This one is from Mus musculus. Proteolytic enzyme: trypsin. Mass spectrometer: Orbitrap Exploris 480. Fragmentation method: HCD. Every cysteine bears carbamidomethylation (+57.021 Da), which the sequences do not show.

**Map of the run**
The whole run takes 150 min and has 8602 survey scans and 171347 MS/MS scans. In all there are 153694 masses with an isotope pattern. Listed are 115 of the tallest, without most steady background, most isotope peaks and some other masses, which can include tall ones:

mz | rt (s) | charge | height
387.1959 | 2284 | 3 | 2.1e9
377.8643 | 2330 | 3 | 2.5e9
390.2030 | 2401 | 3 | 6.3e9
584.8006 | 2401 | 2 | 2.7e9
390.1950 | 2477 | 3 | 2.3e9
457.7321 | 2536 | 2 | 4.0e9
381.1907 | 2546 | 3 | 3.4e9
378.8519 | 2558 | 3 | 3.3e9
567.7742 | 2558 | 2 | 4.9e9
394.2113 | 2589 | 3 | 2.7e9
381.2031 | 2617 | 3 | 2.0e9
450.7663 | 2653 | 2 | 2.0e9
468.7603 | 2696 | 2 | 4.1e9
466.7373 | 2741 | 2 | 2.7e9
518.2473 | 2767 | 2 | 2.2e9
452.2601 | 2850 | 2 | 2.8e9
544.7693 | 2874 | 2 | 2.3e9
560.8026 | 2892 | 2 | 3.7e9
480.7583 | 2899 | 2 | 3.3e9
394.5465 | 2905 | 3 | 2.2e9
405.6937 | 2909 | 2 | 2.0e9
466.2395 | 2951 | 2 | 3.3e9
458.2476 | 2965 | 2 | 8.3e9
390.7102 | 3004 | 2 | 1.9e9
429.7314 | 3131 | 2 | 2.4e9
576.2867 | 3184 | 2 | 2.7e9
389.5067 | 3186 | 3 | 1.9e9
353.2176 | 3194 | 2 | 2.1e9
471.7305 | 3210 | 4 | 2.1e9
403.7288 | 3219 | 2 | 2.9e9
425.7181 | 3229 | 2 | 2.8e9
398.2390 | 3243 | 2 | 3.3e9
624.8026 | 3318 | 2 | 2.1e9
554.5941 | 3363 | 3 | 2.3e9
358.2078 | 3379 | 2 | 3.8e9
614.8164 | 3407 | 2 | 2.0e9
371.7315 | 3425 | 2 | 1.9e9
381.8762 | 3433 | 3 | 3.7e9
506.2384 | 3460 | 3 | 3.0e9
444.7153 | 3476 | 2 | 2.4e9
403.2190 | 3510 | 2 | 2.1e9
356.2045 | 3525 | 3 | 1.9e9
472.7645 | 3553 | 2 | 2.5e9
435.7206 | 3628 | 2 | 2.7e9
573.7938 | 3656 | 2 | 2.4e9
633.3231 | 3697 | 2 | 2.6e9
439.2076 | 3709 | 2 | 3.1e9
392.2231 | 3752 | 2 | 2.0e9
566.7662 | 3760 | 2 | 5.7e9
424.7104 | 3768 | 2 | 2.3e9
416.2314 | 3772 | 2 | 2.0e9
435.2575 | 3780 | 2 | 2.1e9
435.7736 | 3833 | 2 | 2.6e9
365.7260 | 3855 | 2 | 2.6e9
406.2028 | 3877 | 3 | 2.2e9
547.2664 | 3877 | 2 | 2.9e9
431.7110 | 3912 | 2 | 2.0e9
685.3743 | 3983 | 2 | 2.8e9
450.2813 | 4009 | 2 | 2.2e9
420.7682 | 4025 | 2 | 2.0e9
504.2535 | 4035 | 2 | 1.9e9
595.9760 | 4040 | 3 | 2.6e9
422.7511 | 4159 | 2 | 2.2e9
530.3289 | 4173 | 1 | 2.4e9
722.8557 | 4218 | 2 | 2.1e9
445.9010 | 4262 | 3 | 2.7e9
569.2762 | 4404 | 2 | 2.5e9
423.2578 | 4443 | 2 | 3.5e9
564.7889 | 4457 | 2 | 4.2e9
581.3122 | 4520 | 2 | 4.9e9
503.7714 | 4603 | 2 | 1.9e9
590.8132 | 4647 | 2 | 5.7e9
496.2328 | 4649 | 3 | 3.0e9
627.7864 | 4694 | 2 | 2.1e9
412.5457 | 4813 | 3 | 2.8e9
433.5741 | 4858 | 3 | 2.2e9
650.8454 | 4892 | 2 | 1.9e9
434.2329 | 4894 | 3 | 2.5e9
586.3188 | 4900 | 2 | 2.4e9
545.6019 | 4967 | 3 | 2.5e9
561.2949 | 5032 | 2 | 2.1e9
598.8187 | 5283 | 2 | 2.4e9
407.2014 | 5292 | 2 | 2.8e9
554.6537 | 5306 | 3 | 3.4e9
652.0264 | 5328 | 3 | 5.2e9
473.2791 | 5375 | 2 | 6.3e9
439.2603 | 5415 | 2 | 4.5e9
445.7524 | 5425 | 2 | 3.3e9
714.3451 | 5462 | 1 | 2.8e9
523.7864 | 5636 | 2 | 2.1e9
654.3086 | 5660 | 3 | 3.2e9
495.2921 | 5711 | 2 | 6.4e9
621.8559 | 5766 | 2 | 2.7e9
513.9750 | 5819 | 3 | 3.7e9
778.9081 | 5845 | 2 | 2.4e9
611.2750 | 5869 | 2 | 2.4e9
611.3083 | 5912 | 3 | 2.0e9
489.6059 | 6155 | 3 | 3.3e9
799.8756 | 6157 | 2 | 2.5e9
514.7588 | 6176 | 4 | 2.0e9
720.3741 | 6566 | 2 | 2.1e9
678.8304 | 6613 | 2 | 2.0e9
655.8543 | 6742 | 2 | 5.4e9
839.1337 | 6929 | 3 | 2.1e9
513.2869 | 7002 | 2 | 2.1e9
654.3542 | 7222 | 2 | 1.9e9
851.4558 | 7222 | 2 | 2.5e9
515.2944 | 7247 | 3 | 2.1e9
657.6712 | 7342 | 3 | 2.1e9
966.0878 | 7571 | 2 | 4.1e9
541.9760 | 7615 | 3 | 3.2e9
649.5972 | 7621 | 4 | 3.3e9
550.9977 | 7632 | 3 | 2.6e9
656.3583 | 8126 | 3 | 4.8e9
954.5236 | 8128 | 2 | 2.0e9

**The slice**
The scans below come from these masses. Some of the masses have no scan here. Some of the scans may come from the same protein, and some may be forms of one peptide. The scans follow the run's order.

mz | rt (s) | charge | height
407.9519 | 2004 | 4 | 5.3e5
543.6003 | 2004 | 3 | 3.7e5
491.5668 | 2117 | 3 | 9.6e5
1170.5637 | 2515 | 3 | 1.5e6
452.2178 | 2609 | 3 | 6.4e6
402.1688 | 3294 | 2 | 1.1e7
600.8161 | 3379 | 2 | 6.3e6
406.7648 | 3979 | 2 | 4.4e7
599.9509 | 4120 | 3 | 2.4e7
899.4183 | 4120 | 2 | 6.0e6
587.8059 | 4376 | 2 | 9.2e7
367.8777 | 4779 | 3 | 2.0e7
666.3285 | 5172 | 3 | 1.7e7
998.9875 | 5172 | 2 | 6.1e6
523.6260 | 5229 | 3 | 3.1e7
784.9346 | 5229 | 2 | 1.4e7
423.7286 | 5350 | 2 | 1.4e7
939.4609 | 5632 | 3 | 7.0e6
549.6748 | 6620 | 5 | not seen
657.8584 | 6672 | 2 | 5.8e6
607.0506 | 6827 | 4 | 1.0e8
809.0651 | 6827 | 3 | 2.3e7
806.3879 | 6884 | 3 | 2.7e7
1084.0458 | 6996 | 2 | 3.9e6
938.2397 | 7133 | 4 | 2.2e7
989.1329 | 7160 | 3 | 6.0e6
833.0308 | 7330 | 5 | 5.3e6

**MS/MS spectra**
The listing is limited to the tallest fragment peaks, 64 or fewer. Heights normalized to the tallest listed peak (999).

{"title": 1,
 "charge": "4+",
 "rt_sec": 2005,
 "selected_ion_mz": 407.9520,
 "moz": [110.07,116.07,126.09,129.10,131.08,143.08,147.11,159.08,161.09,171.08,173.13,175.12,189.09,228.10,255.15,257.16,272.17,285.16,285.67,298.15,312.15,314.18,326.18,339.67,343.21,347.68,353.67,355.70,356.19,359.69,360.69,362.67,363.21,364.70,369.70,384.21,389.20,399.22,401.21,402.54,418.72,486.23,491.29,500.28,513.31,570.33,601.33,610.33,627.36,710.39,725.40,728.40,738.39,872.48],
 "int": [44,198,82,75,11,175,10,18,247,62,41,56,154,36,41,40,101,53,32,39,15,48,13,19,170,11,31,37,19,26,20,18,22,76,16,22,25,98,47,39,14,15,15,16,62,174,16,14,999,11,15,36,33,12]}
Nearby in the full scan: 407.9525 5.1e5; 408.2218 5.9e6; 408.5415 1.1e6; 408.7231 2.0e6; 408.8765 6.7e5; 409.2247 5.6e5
Peak annotations: y1 175.12, y4 491.29, y6 725.40, y6++ 363.21, y5-H2O 610.33, y7-H2O++ 418.72, a2 173.13, immonium H 110.07
Match: SLKTDDDEPHTSKR [60%]
From: Inositol hexakisphosphate and diphosphoinositol-pentakisphosphate kinase 2 (Ppip5k2, Q6ZQB6), if the peptide is right

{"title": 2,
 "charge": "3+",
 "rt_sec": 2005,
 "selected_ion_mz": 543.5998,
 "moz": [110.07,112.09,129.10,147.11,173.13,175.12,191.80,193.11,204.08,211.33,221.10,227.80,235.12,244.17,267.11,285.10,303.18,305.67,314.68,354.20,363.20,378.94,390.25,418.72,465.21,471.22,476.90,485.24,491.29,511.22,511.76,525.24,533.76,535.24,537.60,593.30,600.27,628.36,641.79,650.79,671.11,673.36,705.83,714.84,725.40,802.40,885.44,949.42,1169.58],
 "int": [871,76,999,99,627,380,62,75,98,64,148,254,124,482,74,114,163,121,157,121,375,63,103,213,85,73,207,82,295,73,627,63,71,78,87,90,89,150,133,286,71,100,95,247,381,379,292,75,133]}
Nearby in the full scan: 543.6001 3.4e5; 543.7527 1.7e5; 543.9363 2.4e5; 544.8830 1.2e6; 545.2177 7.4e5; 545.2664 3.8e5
Peak annotations: y1 175.12, y3 390.25, y4 491.29, y5 628.36, y5++ 314.68, y6 725.40, y6++ 363.20, y8++ 485.24, y10++ 600.27, y11++ 650.79, y12++ 714.84, y12+++ 476.90, y5-H2O++ 305.67, y6-H2O++ 354.20, y7-H2O++ 418.72, y9-H2O++ 533.76, y11-H2O++ 641.79, y12-H2O++ 705.83, a2 173.13, parent-H2O+++ 537.60, int PH 235.12, int EPHT 465.21, immonium H 110.07, immonium R-NH3 112.09
Match: SLKTDDDEPHTSKR [99%]
From: Inositol hexakisphosphate and diphosphoinositol-pentakisphosphate kinase 2 (Ppip5k2, Q6ZQB6)

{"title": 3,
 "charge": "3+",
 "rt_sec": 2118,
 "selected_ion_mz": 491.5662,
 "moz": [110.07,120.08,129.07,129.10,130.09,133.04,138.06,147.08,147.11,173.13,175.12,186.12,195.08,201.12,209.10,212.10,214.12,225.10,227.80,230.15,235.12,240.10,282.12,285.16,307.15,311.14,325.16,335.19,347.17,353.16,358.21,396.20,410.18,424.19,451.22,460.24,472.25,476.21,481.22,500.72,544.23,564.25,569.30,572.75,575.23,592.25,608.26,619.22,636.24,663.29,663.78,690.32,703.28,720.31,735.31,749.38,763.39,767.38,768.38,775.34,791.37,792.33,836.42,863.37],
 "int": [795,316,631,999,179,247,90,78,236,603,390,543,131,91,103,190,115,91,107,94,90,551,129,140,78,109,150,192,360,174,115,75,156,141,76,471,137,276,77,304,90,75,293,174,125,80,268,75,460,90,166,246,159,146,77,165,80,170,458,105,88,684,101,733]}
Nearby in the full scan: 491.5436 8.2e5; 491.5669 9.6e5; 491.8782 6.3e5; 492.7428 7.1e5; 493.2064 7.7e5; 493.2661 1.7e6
Compared with scan 2, the neutral mass is about 156.10 Da lighter. Moved by the same mass, divided by the ion's charge: that scan's y4 to 335.19 (y3 here), y5 to 472.25 (y4 here), y6 to 569.30 (y5 here), y6++ to 285.16 (y5++ here), y11++ to 572.75 (y10++ here).
Peak annotations: y1 147.11, y3 335.19, y4 472.25, y5 569.30, y5++ 285.16, y10++ 572.75, b2 201.12, b7 775.34, y1-H2O 129.10, y1-NH3 130.09, a2 173.13, immonium H 110.07
Match: SLKTDDDEPHTSK [99%]
From: Inositol hexakisphosphate and diphosphoinositol-pentakisphosphate kinase 2 (Ppip5k2, Q6ZQB6)
Probable co-eluting peptide: EQAGSHAGVCEGDR (3+, m/z 491.54): y1 175.12, y3 347.17, y4 476.21, y5 636.24, y6 735.31, y7 792.33, y8 863.37

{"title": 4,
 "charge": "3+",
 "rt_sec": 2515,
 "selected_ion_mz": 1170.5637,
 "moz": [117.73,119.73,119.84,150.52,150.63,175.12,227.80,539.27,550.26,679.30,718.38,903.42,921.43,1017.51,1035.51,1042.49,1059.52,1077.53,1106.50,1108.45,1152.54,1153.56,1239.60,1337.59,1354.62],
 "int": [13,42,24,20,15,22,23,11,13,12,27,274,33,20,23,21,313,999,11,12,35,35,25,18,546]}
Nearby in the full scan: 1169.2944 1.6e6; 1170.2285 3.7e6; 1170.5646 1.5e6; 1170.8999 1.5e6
Peak annotations: no assignments
Match: no confident match

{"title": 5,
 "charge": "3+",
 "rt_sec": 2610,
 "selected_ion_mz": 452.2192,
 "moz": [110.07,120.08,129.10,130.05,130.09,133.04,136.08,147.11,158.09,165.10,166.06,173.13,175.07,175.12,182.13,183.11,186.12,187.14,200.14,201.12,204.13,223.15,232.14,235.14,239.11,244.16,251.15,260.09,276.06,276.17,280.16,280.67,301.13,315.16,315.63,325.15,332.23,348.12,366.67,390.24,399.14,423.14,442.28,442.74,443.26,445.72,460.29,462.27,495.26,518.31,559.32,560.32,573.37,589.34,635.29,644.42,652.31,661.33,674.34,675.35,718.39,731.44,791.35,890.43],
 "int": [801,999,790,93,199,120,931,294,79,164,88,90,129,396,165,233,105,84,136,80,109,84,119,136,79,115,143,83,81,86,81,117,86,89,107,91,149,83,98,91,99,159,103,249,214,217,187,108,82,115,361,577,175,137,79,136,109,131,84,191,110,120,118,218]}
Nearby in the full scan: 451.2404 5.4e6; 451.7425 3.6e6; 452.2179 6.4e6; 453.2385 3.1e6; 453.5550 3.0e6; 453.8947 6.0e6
Peak annotations: y1 147.11, y3 332.23, y4 460.29, y5 573.37, y7 731.44, b3 423.14, y1-H2O 129.10, y1-NH3 130.09, y4-H2O 442.28, y4-NH3 443.26, immonium F 120.08, immonium C(cam) 133.04
Match: FCDNSSAIQGKK [99%]
From: Phosphoribosylformylglycinamidine synthase (Pfas, Q5SUR0)

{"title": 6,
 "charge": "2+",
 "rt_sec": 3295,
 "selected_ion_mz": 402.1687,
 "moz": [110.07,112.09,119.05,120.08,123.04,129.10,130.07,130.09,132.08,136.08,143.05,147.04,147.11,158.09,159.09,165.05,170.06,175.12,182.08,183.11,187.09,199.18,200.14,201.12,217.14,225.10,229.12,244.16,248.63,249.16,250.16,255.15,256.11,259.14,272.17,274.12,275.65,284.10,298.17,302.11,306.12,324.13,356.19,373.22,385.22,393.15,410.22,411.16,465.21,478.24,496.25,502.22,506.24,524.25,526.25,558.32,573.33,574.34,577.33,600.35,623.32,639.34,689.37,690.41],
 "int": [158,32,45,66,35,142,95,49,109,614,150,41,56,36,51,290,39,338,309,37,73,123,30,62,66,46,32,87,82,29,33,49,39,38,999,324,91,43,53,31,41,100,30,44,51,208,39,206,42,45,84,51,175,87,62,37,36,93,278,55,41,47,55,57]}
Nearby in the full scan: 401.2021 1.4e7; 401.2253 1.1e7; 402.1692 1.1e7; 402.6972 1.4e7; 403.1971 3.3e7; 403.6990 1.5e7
Peak annotations: y1 175.12, y2 272.17, y4 502.22, b3 302.11, y1-NH3 158.09, y2-NH3 255.15, b3-H2O 284.10, a3 274.12, immonium R-NH3 112.09
Match: GM(ox)PDDPR [80%]
From: SWI/SNF-related matrix-associated actin-dependent regulator of chromatin subfamily A member 4 (Smarca4, Q3TKT4), if the peptide is right

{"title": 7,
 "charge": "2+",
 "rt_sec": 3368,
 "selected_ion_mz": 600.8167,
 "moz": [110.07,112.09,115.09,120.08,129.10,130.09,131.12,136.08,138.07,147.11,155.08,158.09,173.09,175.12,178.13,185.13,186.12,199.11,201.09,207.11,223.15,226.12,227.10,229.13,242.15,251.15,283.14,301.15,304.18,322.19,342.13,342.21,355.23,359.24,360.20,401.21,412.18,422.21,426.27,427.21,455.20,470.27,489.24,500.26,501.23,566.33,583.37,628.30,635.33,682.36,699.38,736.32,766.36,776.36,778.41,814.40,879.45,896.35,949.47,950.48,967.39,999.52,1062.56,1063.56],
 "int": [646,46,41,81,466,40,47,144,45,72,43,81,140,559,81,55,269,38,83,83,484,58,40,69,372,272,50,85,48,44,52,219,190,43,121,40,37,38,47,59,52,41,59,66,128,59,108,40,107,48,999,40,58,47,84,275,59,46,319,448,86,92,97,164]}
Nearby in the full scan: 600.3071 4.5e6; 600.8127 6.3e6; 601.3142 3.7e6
Peak annotations: y1 175.12, y3 401.21, y5 635.33, y6 766.36, y7 879.45, y8 950.48, y9 1063.56, b2 251.15, b3 322.19, y1-NH3 158.09, b3-H2O 304.18, a2 223.15, immonium H 110.07, immonium R-NH3 112.09
Match: HLALMPHPER [99%]
From: Phosphoribosylformylglycinamidine synthase (Pfas, Q5SUR0)

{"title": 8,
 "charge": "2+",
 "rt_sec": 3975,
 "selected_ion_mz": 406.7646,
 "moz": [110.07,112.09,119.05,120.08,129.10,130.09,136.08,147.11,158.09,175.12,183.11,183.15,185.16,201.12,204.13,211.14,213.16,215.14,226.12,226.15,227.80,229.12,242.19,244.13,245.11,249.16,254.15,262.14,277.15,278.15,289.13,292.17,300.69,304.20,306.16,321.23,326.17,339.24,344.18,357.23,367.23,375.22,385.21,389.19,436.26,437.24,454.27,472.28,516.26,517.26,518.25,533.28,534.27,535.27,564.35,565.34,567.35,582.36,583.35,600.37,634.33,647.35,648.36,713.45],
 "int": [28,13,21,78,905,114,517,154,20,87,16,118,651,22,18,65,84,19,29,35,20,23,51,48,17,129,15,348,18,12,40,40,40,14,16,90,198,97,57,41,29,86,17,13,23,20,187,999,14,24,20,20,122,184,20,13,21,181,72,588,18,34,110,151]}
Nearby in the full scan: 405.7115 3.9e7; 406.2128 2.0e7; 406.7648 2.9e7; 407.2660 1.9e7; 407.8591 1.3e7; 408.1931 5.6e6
Peak annotations: y1 147.11, y3 375.22, y4 472.28, b2 242.19, b5 567.35, y1-H2O 129.10, y1-NH3 130.09, y4-H2O 454.27, b4-NH3++ 211.14, int VPE 326.17
Match: KIVPEVK [80%]
From: A kinase (PRKA) anchor protein 14 (Akap14, Q3V0I7), if the peptide is right

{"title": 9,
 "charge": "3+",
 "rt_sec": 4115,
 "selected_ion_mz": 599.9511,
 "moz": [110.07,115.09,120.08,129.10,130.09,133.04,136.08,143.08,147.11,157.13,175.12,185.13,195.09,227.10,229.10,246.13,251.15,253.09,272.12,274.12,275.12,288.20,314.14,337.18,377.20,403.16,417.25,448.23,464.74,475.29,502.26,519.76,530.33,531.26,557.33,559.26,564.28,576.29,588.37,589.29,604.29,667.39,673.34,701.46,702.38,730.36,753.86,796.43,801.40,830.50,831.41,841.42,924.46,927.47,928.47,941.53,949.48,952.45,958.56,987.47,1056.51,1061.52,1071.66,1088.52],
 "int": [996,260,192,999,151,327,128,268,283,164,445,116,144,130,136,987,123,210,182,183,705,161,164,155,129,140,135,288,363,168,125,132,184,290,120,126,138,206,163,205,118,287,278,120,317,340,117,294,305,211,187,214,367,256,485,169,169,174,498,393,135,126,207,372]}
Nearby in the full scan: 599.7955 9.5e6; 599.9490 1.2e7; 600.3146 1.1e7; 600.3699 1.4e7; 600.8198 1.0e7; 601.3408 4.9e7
Peak annotations: y1 175.12, y3 377.20, y4 448.23, y5 576.29, y6 673.34, y6++ 337.18, y7 730.36, y8 801.40, y10 987.47, y11 1088.52, b2 274.12, b3 403.16, y5-NH3 559.26, y12-H2O++ 604.29, y15-H2O++ 753.86, a1 133.04, a2 246.13, immonium H 110.07
Match: CLELGHTGEAGPQAMAR [99%]
From: Phosphoribosylformylglycinamidine synthase (Pfas, Q5SUR0)
Probable co-eluting peptide: AAEMEHLLER (2+, m/z 599.80): b2 143.08, b3 272.12, y3 417.25, y4 530.33, y5 667.39, y6 796.43, y7 927.47, y8 1056.51

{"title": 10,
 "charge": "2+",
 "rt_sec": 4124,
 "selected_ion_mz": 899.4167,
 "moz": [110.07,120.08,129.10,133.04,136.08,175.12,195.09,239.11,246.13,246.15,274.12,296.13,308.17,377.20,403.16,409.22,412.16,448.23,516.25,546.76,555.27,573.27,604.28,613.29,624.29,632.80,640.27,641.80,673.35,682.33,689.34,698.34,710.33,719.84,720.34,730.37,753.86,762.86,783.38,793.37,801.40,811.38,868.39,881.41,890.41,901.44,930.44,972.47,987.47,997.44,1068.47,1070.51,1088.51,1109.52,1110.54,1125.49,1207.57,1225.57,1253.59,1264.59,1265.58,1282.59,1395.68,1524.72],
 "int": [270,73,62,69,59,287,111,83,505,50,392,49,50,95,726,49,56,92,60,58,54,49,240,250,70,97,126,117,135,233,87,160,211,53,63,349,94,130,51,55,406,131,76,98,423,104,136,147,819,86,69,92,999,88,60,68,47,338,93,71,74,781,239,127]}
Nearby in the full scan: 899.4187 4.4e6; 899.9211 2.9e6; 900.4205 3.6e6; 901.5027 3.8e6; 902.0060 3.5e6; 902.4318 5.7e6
Same neutral mass as scan 9, at another charge and at about the same time. Shared peaks include scan 9's y1, y3, y4, y6, y7, y8, y10 and y11.
Peak annotations: y1 175.12, y2 246.15, y3 377.20, y4 448.23, y6 673.35, y7 730.37, y8 801.40, y9 930.44, y10 987.47, y11 1088.51, y12 1225.57, y12++ 613.29, y13 1282.59, y13++ 641.80, y14 1395.68, y14++ 698.34, y15 1524.72, y15++ 762.86, b2 274.12, b3 403.16, b4 516.25, b5 573.27, b6 710.33, b7 811.38, b8 868.39, b9 997.44, b10 1068.47, b11 1125.49, y11-H2O 1070.51, y12-H2O 1207.57, y12-H2O++ 604.28, y13-H2O 1264.59, y13-NH3 1265.58, y13-H2O++ 632.80, y14-H2O++ 689.34, y15-H2O++ 753.86, b7-H2O 793.37, a1 133.04, a2 246.13, a6 682.33, a7 783.38, parent-H2O++ 890.41, int GH 195.09, int HT 239.11, int GHT 296.13, int LGH 308.17, int LGHT 409.22, immonium H 110.07
Match: CLELGHTGEAGPQAMAR [99%]
From: Phosphoribosylformylglycinamidine synthase (Pfas, Q5SUR0)

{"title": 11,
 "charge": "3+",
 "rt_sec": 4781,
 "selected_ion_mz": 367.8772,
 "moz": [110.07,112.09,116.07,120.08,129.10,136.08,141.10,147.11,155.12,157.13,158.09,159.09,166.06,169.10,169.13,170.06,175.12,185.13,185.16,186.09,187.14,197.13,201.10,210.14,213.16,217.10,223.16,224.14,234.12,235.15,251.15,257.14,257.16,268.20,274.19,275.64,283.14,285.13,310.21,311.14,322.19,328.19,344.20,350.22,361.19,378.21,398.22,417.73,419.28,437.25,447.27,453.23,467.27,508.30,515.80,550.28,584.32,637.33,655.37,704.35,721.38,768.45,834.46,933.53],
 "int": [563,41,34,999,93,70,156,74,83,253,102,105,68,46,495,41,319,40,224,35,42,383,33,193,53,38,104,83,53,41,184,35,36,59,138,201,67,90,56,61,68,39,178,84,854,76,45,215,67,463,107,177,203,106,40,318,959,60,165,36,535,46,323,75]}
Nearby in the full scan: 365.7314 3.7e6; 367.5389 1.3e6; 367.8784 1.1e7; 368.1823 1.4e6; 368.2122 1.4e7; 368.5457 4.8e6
Peak annotations: y1 175.12, y2 274.19, y3 437.25, y4 584.32, y5 721.38, y5++ 361.19, y6 834.46, y6++ 417.73, y7 933.53, y7++ 467.27, y8++ 515.80, y8+++ 344.20, b2 169.10, y1-NH3 158.09, y5-NH3 704.35, a2 141.10, int PV-CO 169.13, int VL-CO 185.16, int PV 197.13, int VL 213.16, int LH-CO 223.16, int LH 251.15, int FY-CO 283.14, int HF 285.13, int PVL 310.21, int FY 311.14, int VLH 350.22, int LHF 398.22, int PVLH 447.27, immonium H 110.07, immonium R-NH3 112.09, immonium F 120.08, immonium Y 136.08
Match: APVLHFYVR [99%]
From: Phosphoribosylformylglycinamidine synthase (Pfas, Q5SUR0)

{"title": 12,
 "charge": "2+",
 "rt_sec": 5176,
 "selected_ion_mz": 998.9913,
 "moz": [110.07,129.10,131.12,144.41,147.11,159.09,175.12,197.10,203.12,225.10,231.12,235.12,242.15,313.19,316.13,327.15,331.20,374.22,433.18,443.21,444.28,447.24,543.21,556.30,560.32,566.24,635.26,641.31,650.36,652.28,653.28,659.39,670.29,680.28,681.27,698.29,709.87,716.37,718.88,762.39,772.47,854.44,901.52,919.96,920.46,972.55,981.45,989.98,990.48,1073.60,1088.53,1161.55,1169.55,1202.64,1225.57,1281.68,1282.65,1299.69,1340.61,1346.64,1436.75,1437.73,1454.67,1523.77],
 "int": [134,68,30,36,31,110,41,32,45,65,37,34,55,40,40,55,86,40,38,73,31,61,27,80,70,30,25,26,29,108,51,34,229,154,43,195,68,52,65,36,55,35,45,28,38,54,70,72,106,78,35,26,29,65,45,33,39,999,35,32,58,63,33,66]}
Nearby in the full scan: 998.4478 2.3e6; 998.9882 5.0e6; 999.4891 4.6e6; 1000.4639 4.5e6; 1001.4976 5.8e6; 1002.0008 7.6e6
Peak annotations: y1 175.12, y4 447.24, y5 560.32, y6 659.39, y7 772.47, y8 901.52, y9 972.55, y10 1073.60, y11 1202.64, y12 1299.69, y12++ 650.36, y13 1436.75, y13++ 718.88, y14 1523.77, y14++ 762.39, y16++ 919.96, b6 698.29, y12-H2O 1281.68, y12-NH3 1282.65, y13-H2O++ 709.87, b3-H2O 327.15, b5-H2O 543.21, b6-H2O 680.28, a6 670.29, parent-H2O++ 989.98, parent-NH3++ 990.48, int SH-CO 197.10, int SH 225.10, int HP 235.12, int PETAEL 641.31, immonium H 110.07, immonium W 159.09, y16++ iso1 920.46
Match: GTWESHPETAELVLSQGR [99%]
From: Guanine nucleotide-binding protein-like 1 (Gnl1, P36916)

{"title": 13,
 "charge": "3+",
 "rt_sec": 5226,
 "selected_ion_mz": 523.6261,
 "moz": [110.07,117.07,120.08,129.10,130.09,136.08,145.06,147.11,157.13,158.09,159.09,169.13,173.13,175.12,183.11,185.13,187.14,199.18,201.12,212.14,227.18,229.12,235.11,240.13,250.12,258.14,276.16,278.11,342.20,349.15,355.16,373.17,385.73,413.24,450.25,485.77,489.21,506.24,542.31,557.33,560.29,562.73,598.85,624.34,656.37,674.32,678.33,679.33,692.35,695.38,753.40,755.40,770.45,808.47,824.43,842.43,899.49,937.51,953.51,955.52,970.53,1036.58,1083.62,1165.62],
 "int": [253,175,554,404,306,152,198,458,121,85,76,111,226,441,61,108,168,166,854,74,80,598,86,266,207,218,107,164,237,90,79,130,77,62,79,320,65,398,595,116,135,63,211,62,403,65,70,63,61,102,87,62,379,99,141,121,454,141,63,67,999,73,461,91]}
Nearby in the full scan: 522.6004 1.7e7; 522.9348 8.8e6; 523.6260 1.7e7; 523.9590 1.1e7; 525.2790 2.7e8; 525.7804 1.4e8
Peak annotations: y1 147.11, y2 276.16, y5 557.33, y7 770.45, y7++ 385.73, y8 899.49, y8++ 450.25, y9 970.53, y9++ 485.77, y10 1083.62, y10++ 542.31, y11++ 598.85, y12++ 656.37, b2 145.06, b3 258.14, b4 373.17, y1-H2O 129.10, y1-NH3 130.09, y9-NH3 953.51, b3-H2O 240.13, b4-H2O 355.16, a2 117.07, int LA-CO 157.13, int SI-CO 173.13, int SI-H2O 183.11, int LA 185.13, int IL-CO 199.18, int SI 201.12, int IL 227.18, int ID 229.12, int IDI 342.20, int DILA 413.24
Match: GSIDILAEGRPALEK [99%]
From: Phosphoribosylformylglycinamidine synthase (Pfas, Q5SUR0)

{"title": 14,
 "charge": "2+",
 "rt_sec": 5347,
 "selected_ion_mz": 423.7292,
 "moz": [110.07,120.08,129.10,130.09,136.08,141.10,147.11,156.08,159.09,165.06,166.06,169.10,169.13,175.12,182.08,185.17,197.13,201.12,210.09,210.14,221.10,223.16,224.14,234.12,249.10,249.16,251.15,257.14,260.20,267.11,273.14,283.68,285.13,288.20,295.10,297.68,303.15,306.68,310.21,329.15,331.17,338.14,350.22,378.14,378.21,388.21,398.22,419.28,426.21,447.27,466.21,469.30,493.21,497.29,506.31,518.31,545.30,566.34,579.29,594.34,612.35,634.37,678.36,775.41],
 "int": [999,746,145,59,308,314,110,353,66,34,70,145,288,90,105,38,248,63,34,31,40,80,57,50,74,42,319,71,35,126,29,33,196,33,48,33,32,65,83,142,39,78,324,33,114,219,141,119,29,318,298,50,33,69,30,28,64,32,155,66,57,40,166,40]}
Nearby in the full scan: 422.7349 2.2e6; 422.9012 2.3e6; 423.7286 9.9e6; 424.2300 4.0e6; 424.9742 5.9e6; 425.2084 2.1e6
Compared with scan 11, this peptide measures about 255.17 Da lighter. Recurring here: that scan's b2. Moved by the same mass: scan 11's y3 to 182.08 (y1 here), y4 to 329.15 (y2 here), y5 to 466.21 (y3 here), y6 to 579.29 (y4 here), y7 to 678.36 (y5 here).
Peak annotations: y1 182.08, y2 329.15, y3 466.21, y4 579.29, y5 678.36, y6 775.41, y6++ 388.21, b2 169.10, b5 518.31, a2 141.10, int PV-CO 169.13, int PV 197.13, int LH-CO 223.16, int LH 251.15, int HF-CO 257.14, int HF 285.13, int PVL 310.21, int VLH 350.22, int LHF 398.22, int PVLH 447.27, int VLHF 497.29, int PVLHF 594.34, immonium H 110.07, immonium F 120.08, immonium Y 136.08
Match: APVLHFY [99%]
From: Phosphoribosylformylglycinamidine synthase (Pfas, Q5SUR0)

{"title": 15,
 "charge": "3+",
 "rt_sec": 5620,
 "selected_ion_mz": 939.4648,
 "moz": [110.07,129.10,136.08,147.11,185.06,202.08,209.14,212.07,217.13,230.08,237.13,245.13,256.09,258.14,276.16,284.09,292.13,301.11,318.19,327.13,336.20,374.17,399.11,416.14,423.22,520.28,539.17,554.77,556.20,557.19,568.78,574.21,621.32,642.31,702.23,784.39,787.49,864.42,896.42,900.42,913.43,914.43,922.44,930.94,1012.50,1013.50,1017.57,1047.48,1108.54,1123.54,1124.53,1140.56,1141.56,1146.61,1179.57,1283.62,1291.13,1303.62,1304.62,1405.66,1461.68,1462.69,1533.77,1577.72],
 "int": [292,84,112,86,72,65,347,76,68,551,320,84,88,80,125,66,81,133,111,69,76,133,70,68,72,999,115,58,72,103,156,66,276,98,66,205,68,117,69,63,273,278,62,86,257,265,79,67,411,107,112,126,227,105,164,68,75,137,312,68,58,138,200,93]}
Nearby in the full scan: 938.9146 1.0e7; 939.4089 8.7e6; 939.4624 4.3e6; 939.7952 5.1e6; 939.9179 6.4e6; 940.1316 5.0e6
Peak annotations: y10 864.42, y12 1108.54, y12++ 554.77, y13 1179.57, y17 1533.77, b2 237.13, b3 336.20, b10++ 568.78, b11 1283.62, b11++ 642.31, b3-H2O 318.19, a2 209.14, int TGV 258.14, int FSG 292.13, immonium H 110.07
Match: HVVFTAETHNFPTGVAPFSGATTGTGGR [90%]
From: Phosphoribosylformylglycinamidine synthase (Pfas, Q5SUR0)
Probable co-eluting peptide: DNADGTYQVEYTPFEK (2+, m/z 938.91): y1 147.11, b2 230.08, y2 276.16, b3 301.11, b4 416.14, y3 423.22, y4 520.28, b6 574.21, y5 621.32, y6 784.39, y7 913.43, y8 1012.50, y9 1140.56, y10 1303.62, y12 1461.68

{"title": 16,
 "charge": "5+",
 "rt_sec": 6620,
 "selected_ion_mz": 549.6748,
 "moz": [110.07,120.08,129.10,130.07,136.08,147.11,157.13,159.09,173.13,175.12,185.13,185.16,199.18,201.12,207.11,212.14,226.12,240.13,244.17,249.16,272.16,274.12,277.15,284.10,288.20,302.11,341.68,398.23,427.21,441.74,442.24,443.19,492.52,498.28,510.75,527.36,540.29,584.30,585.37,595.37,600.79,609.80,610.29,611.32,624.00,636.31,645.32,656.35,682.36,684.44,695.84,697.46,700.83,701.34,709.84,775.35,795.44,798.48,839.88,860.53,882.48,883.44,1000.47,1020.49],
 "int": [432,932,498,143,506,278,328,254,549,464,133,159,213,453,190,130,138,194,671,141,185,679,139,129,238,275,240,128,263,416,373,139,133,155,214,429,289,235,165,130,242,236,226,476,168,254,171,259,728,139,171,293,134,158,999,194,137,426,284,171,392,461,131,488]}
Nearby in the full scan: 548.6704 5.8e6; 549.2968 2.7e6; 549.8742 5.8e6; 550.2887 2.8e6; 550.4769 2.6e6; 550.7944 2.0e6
Peak annotations: y1 175.12, y3 427.21, y4 540.29, y5 611.32, y6 682.36, y6++ 341.68, y7 795.44, y7++ 398.23, y8 882.48, y8++ 441.74, y9++ 498.28, b7 883.44, b8 1020.49, b8++ 510.75, b10++ 609.80, b11++ 645.32, b12++ 709.84, b13++ 775.35, b14++ 839.88, b10-H2O++ 600.79, b11-H2O++ 636.31, b12-H2O++ 700.83, int AI-CO 157.13, int LS-CO 173.13, int AI 185.13, int LS 201.12, int AIS 272.16, immonium H 110.07, immonium F 120.08, immonium Y 136.08
Match: YRLSFTDHPTAEMEAISLAALHDR [99%]
From: Phosphoribosylformylglycinamidine synthase (Pfas, Q5SUR0)

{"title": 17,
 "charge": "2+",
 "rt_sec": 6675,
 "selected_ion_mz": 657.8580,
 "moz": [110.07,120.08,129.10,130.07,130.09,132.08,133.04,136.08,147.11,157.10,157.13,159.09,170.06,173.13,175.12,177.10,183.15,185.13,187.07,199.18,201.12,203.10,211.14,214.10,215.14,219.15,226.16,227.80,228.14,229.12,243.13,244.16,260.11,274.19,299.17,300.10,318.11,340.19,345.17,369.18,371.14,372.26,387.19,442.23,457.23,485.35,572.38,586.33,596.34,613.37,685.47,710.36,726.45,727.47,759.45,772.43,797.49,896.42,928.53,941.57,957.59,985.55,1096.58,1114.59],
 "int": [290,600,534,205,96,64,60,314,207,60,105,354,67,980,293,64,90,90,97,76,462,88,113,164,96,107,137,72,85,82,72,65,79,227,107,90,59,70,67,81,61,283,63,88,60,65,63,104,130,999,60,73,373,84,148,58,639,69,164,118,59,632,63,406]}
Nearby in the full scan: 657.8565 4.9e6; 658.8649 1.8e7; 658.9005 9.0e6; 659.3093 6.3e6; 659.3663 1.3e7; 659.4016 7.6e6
Peak annotations: y1 175.12, y2 274.19, y5 613.37, y6 726.45, y7 797.49, y8 928.53, y9 985.55, y10 1114.59, b2 201.12, b4 387.19, y5-NH3 596.34, y10-H2O 1096.58, b4-H2O 369.18, a2 173.13, int AL-CO 157.13, int LP-CO 183.15, int AL 185.13, int EG 187.07, int LP 211.14, int LE-CO 215.14, int EV 229.12, int LE 243.13, int GMA 260.11, int EGM-H2O 300.10, int EGM 318.11, int PLE 340.19
Match: SLEGMALPLEVR [99%]
From: Disco interacting protein 2 homolog C (Dip2c, E9PWR4)

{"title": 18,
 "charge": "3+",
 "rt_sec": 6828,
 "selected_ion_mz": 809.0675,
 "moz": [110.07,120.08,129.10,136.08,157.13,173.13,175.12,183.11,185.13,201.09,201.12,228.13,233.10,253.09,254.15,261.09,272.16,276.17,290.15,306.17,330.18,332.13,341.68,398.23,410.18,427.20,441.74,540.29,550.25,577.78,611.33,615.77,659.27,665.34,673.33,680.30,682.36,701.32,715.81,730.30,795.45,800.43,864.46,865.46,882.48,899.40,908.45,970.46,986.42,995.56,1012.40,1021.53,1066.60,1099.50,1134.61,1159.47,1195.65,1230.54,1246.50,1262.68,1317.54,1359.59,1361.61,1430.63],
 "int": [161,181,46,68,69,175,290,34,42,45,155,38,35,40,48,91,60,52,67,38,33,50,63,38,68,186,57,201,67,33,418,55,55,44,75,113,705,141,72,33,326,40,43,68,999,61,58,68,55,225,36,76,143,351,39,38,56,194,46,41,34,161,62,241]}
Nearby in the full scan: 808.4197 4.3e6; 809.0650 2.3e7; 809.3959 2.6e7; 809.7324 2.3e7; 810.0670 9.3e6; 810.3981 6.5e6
Relative to scan 16, this peptide measures about 319.16 Da lighter. Shared peaks include that scan's y4, y5, y6, y6++, y7, y7++, y8 and y8++. Moved by the same mass, divided by the ion's charge: that scan's b8 to 701.32 (b6 here), b12++ to 550.25 (b10++ here), b13++ to 615.77 (b11++ here), b14++ to 680.30 (b12++ here).
Peak annotations: y1 175.12, y2 290.15, y3 427.20, y4 540.29, y5 611.33, y5++ 306.17, y6 682.36, y6++ 341.68, y7 795.45, y7++ 398.23, y8 882.48, y8++ 441.74, y9 995.56, y10 1066.60, y11 1195.65, b2 201.12, b6 701.32, b9 970.46, b10 1099.50, b10++ 550.25, b11 1230.54, b11++ 615.77, b12 1359.59, b12++ 680.30, b13 1430.63, b13++ 715.81, y3-NH3 410.18, y6-NH3 665.34, y8-H2O 864.46, y8-NH3 865.46, b2-H2O 183.11, b3-H2O 330.18, a2 173.13, a6 673.33, int AI-CO 157.13, int AI 185.13, int AE 201.09, int EM-CO 233.10, int DH 253.09, int AIS-H2O 254.15, int EM 261.09, int AIS 272.16, int AEM 332.13, int PTAEME 659.27, immonium H 110.07, immonium F 120.08
Match: LSFTDHPTAEMEAISLAALHDR [99%]
From: Phosphoribosylformylglycinamidine synthase (Pfas, Q5SUR0)

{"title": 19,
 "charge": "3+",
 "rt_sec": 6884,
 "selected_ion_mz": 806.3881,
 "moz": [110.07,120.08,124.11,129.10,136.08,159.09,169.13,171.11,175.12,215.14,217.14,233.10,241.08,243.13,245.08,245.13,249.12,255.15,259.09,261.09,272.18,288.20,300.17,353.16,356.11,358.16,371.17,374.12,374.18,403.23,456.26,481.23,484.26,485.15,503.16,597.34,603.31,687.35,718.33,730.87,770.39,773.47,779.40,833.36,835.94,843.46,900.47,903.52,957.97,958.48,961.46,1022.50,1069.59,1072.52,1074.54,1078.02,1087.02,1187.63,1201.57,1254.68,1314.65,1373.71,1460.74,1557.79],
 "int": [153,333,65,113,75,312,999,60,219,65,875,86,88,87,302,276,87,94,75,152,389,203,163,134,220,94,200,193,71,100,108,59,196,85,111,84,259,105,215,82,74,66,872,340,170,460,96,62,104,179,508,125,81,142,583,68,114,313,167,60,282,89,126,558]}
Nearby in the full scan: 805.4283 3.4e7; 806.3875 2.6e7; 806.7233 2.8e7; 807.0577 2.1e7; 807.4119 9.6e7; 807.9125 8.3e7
Peak annotations: y1 175.12, y3 403.23, y5 603.31, y6 718.33, y7 833.36, y8 961.46, y8++ 481.23, y9 1074.54, y10 1187.63, y11 1373.71, y11++ 687.35, y12 1460.74, y12++ 730.87, y13 1557.79, y13++ 779.40, y14++ 835.94, y15++ 900.47, y16++ 957.97, y17++ 1022.50, y18++ 1087.02, b2 245.13, b3 374.18, y13-H2O++ 770.39, y18-H2O++ 1078.02, a2 217.14, int EL-CO 215.14, int ME-CO 233.10, int EE-H2O 241.08, int EL 243.13, int ED 245.08, int EE 259.09, int ME 261.09, int WI-CO 272.18, int WI 300.17, int PSW-H2O 353.16, int EED-H2O 356.11, int DEL 358.16, int PSW 371.17, int EED 374.12, int LPSW 484.26, immonium W 159.09, y16++ iso1 958.48
Match: LMEEDELPSWIIKDDAEVER [99%]
From: SWI/SNF-related matrix-associated actin-dependent regulator of chromatin subfamily A member 4 (Smarca4, Q3TKT4) (or a close relative)

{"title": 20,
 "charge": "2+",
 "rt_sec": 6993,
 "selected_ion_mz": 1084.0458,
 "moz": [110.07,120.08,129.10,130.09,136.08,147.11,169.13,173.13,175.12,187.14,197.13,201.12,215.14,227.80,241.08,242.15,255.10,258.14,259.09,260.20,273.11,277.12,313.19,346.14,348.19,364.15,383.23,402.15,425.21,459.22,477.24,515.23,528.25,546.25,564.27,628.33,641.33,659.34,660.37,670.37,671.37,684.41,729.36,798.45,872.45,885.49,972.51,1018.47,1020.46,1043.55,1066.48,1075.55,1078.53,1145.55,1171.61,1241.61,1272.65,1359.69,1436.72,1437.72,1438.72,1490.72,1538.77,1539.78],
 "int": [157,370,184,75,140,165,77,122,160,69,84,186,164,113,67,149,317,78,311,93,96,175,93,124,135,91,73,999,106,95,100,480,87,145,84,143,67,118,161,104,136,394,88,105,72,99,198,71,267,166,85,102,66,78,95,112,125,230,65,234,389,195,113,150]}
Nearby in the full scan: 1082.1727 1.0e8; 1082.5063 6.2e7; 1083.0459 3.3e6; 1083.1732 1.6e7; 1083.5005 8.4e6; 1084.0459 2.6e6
Peak annotations: y1 147.11, y2 260.20, y6 684.41, y7 798.45, y8 885.49, y9 972.51, y10 1043.55, y11 1171.61, y12 1272.65, y13 1359.69, y14 1490.72, b2 201.12, b3 348.19, b4 477.24, b5 564.27, y1-H2O 129.10, y1-NH3 130.09, b4-H2O 459.22, b5-H2O 546.25, b6-H2O 659.34, a2 173.13, int FES-H2O 346.14, int FES 364.15, int PNNV 425.21, immonium F 120.08
Match: SLFESIMSTQASSNPNNVLK [90%]
From: Phosphoribosylformylglycinamidine synthase (Pfas, Q5SUR0)

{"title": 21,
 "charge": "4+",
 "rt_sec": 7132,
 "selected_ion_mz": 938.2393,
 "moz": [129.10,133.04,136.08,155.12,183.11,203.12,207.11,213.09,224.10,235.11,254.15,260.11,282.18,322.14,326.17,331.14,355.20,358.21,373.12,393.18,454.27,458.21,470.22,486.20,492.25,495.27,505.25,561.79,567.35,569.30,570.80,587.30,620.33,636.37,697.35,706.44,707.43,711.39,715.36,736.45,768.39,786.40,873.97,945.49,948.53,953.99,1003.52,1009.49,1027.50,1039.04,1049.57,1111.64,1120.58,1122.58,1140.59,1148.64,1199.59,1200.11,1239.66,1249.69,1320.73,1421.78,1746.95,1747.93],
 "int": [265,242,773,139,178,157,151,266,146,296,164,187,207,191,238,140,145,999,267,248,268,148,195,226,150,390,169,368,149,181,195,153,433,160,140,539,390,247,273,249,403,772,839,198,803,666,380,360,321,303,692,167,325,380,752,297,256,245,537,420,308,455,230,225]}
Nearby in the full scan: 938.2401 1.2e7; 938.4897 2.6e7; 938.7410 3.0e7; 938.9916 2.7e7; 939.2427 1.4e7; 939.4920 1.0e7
Peak annotations: y4 358.21, y5 495.27, y7 736.45, y9 948.53, y10 1049.57, y11 1148.64, y12 1249.69, y13 1320.73, y14 1421.78, y14++ 711.39, y17 1746.95, y17++ 873.97, y18++ 953.99, y19++ 1003.52, y20++ 1039.04, y21++ 1120.58, b6 587.30, b7 715.36, b8 786.40, b11 1027.50, b12 1140.59, b13 1239.66, b5-H2O 470.22, b7-H2O 697.35, b8-H2O 768.39, b11-H2O 1009.49, b12-H2O 1122.58, a2 129.10, int AY-CO 207.11, int PD 213.09, int AY 235.11, int VC 260.11, int SAY 322.14, int PDI 326.17, int AVC 331.14, int PGSL 355.20, int CPD 373.12, int SAYA 393.18, int PDLK 454.27, int CPDI 486.20, int PGSLVI 567.35, immonium C(cam) 133.04, immonium Y 136.08
Match: VGTETVQAPGSLVISAYAVCPDITATVTPDLKHPGGK [99%]
From: Phosphoribosylformylglycinamidine synthase (Pfas, Q5SUR0)

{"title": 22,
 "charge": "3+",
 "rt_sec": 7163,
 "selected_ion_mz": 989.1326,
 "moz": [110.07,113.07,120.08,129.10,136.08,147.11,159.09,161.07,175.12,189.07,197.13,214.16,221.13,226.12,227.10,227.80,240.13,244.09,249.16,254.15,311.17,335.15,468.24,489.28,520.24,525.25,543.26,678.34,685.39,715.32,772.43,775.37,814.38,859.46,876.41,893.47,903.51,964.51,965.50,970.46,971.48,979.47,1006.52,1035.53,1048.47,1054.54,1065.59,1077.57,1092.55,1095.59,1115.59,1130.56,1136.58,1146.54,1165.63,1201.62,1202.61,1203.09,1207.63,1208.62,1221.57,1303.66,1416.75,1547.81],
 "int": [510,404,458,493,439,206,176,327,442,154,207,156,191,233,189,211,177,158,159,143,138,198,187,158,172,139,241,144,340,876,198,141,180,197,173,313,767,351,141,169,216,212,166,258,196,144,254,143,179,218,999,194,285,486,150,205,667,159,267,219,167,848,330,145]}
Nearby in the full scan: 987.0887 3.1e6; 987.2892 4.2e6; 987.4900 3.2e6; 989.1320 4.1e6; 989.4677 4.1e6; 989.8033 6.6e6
Peak annotations: y1 147.11, y6 685.39, y7 772.43, y8 859.46, y9 1006.52, y10 1077.57, y11 1208.62, y16++ 876.41, y19++ 1048.47, y21++ 1146.54, y22++ 1203.09, b2 189.07, y1-H2O 129.10, a2 161.07, int GEG 244.09, int PVWSAH 678.34, immonium H 110.07, immonium F 120.08, immonium Y 136.08, immonium W 159.09
Match: GMEGSVLPVWSAHGEGYMAFSSPELQAK [90%]
From: Phosphoribosylformylglycinamidine synthase (Pfas, Q5SUR0)

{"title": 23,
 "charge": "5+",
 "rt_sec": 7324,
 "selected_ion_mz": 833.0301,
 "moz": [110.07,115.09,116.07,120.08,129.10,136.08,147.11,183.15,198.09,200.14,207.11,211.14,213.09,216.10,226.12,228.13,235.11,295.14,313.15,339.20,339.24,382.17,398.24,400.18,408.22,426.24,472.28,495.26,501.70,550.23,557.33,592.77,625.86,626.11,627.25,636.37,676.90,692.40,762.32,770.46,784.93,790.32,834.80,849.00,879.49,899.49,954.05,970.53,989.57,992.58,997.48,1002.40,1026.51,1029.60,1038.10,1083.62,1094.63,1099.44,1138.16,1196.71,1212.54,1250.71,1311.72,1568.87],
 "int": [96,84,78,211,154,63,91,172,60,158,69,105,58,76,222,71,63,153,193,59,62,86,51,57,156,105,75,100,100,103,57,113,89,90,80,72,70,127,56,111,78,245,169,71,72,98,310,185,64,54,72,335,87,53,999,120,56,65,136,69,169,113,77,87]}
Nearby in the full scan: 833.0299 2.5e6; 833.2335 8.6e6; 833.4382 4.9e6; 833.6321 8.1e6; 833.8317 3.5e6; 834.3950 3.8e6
Against scan 13, this peptide measures about 2592.26 Da heavier. The peaks in common include that scan's y1, y5, y7, y8, y9 and y10.
Peak annotations: y1 147.11, y5 557.33, y7 770.46, y8 899.49, y9 970.53, y10 1083.62, y11 1196.71, y12 1311.72, y15 1568.87, y15++ 784.93, y18++ 954.05, y18+++ 636.37, y19++ 989.57, y20++ 1038.10, y20+++ 692.40, y21++ 1094.63, y22++ 1138.16, y24++ 1250.71, b5 627.25, b6 790.32, b8 1002.40, b8++ 501.70, b9 1099.44, b9++ 550.23, b10 1212.54, y1-H2O 129.10, y20-NH3++ 1029.60, a6 762.32, int PI-CO 183.15, int QS-H2O 198.09, int SF-CO 207.11, int PI 211.14, int PD 213.09, int QS 216.10, int PQ 226.12, int SF 235.11, int SPQ-H2O 295.14, int SPQ 313.15, int PIQ 339.20, int PLK 339.24, int SPQS 400.18, immonium H 110.07, immonium F 120.08, immonium Y 136.08
Match: MTEQHYPDPIQSFSPQSIPAPLKGSIDILAEGRPALEK [99%]
From: Phosphoribosylformylglycinamidine synthase (Pfas, Q5SUR0)

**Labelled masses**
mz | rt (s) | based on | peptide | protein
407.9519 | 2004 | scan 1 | SLKTDDDEPHTSKR (uncertain) | Ppip5k2, if the peptide is right
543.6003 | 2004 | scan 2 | SLKTDDDEPHTSKR | Ppip5k2
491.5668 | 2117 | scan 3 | SLKTDDDEPHTSK | Ppip5k2
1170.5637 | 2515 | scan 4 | unknown | -
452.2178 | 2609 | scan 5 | FCDNSSAIQGKK | Pfas
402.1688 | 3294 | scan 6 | GM(ox)PDDPR (uncertain) | Smarca4, if the peptide is right
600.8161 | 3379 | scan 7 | HLALMPHPER | Pfas
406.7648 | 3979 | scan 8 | KIVPEVK (uncertain) | Akap14, if the peptide is right
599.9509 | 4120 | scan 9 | CLELGHTGEAGPQAMAR | Pfas
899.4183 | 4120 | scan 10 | CLELGHTGEAGPQAMAR | Pfas
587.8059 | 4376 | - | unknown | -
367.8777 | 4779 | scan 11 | APVLHFYVR | Pfas
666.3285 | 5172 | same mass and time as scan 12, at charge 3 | GTWESHPETAELVLSQGR | Gnl1
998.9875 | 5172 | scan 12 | GTWESHPETAELVLSQGR | Gnl1
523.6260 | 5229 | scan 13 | GSIDILAEGRPALEK | Pfas
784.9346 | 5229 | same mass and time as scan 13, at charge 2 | GSIDILAEGRPALEK | Pfas
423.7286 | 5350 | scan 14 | APVLHFY | Pfas
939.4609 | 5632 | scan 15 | HVVFTAETHNFPTGVAPFSGATTGTGGR | Pfas
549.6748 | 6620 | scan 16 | YRLSFTDHPTAEMEAISLAALHDR | Pfas
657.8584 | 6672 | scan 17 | SLEGMALPLEVR | Dip2c
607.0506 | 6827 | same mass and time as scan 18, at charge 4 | LSFTDHPTAEMEAISLAALHDR | Pfas
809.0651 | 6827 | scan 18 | LSFTDHPTAEMEAISLAALHDR | Pfas
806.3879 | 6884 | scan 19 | LMEEDELPSWIIKDDAEVER | Smarca4 (or a close relative)
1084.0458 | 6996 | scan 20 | SLFESIMSTQASSNPNNVLK | Pfas
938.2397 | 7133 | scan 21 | VGTETVQAPGSLVISAYAVCPDITATVTPDLKHPGGK | Pfas
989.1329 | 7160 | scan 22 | GMEGSVLPVWSAHGEGYMAFSSPELQAK | Pfas
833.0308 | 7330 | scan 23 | MTEQHYPDPIQSFSPQSIPAPLKGSIDILAEGRPALEK | Pfas

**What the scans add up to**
- Scans 2 and 3: 2 peptides of Inositol hexakisphosphate and diphosphoinositol-pentakisphosphate kinase 2 (Ppip5k2, Q6ZQB6). These scans cover residues 930-943 of its 1129 residues. Scan 1 may belong here too.
- Scans 5, 7, 9, 10, 11, 13, 14, 15, 16, 18, 20, 21, 22 and 23: 13 peptides of Phosphoribosylformylglycinamidine synthase (Pfas, Q5SUR0). These scans cover residues 2-10, 125-186, 249-280, 303-330, 811-847, 974-990, 1220-1247 and 1290-1299 of its 1337 residues.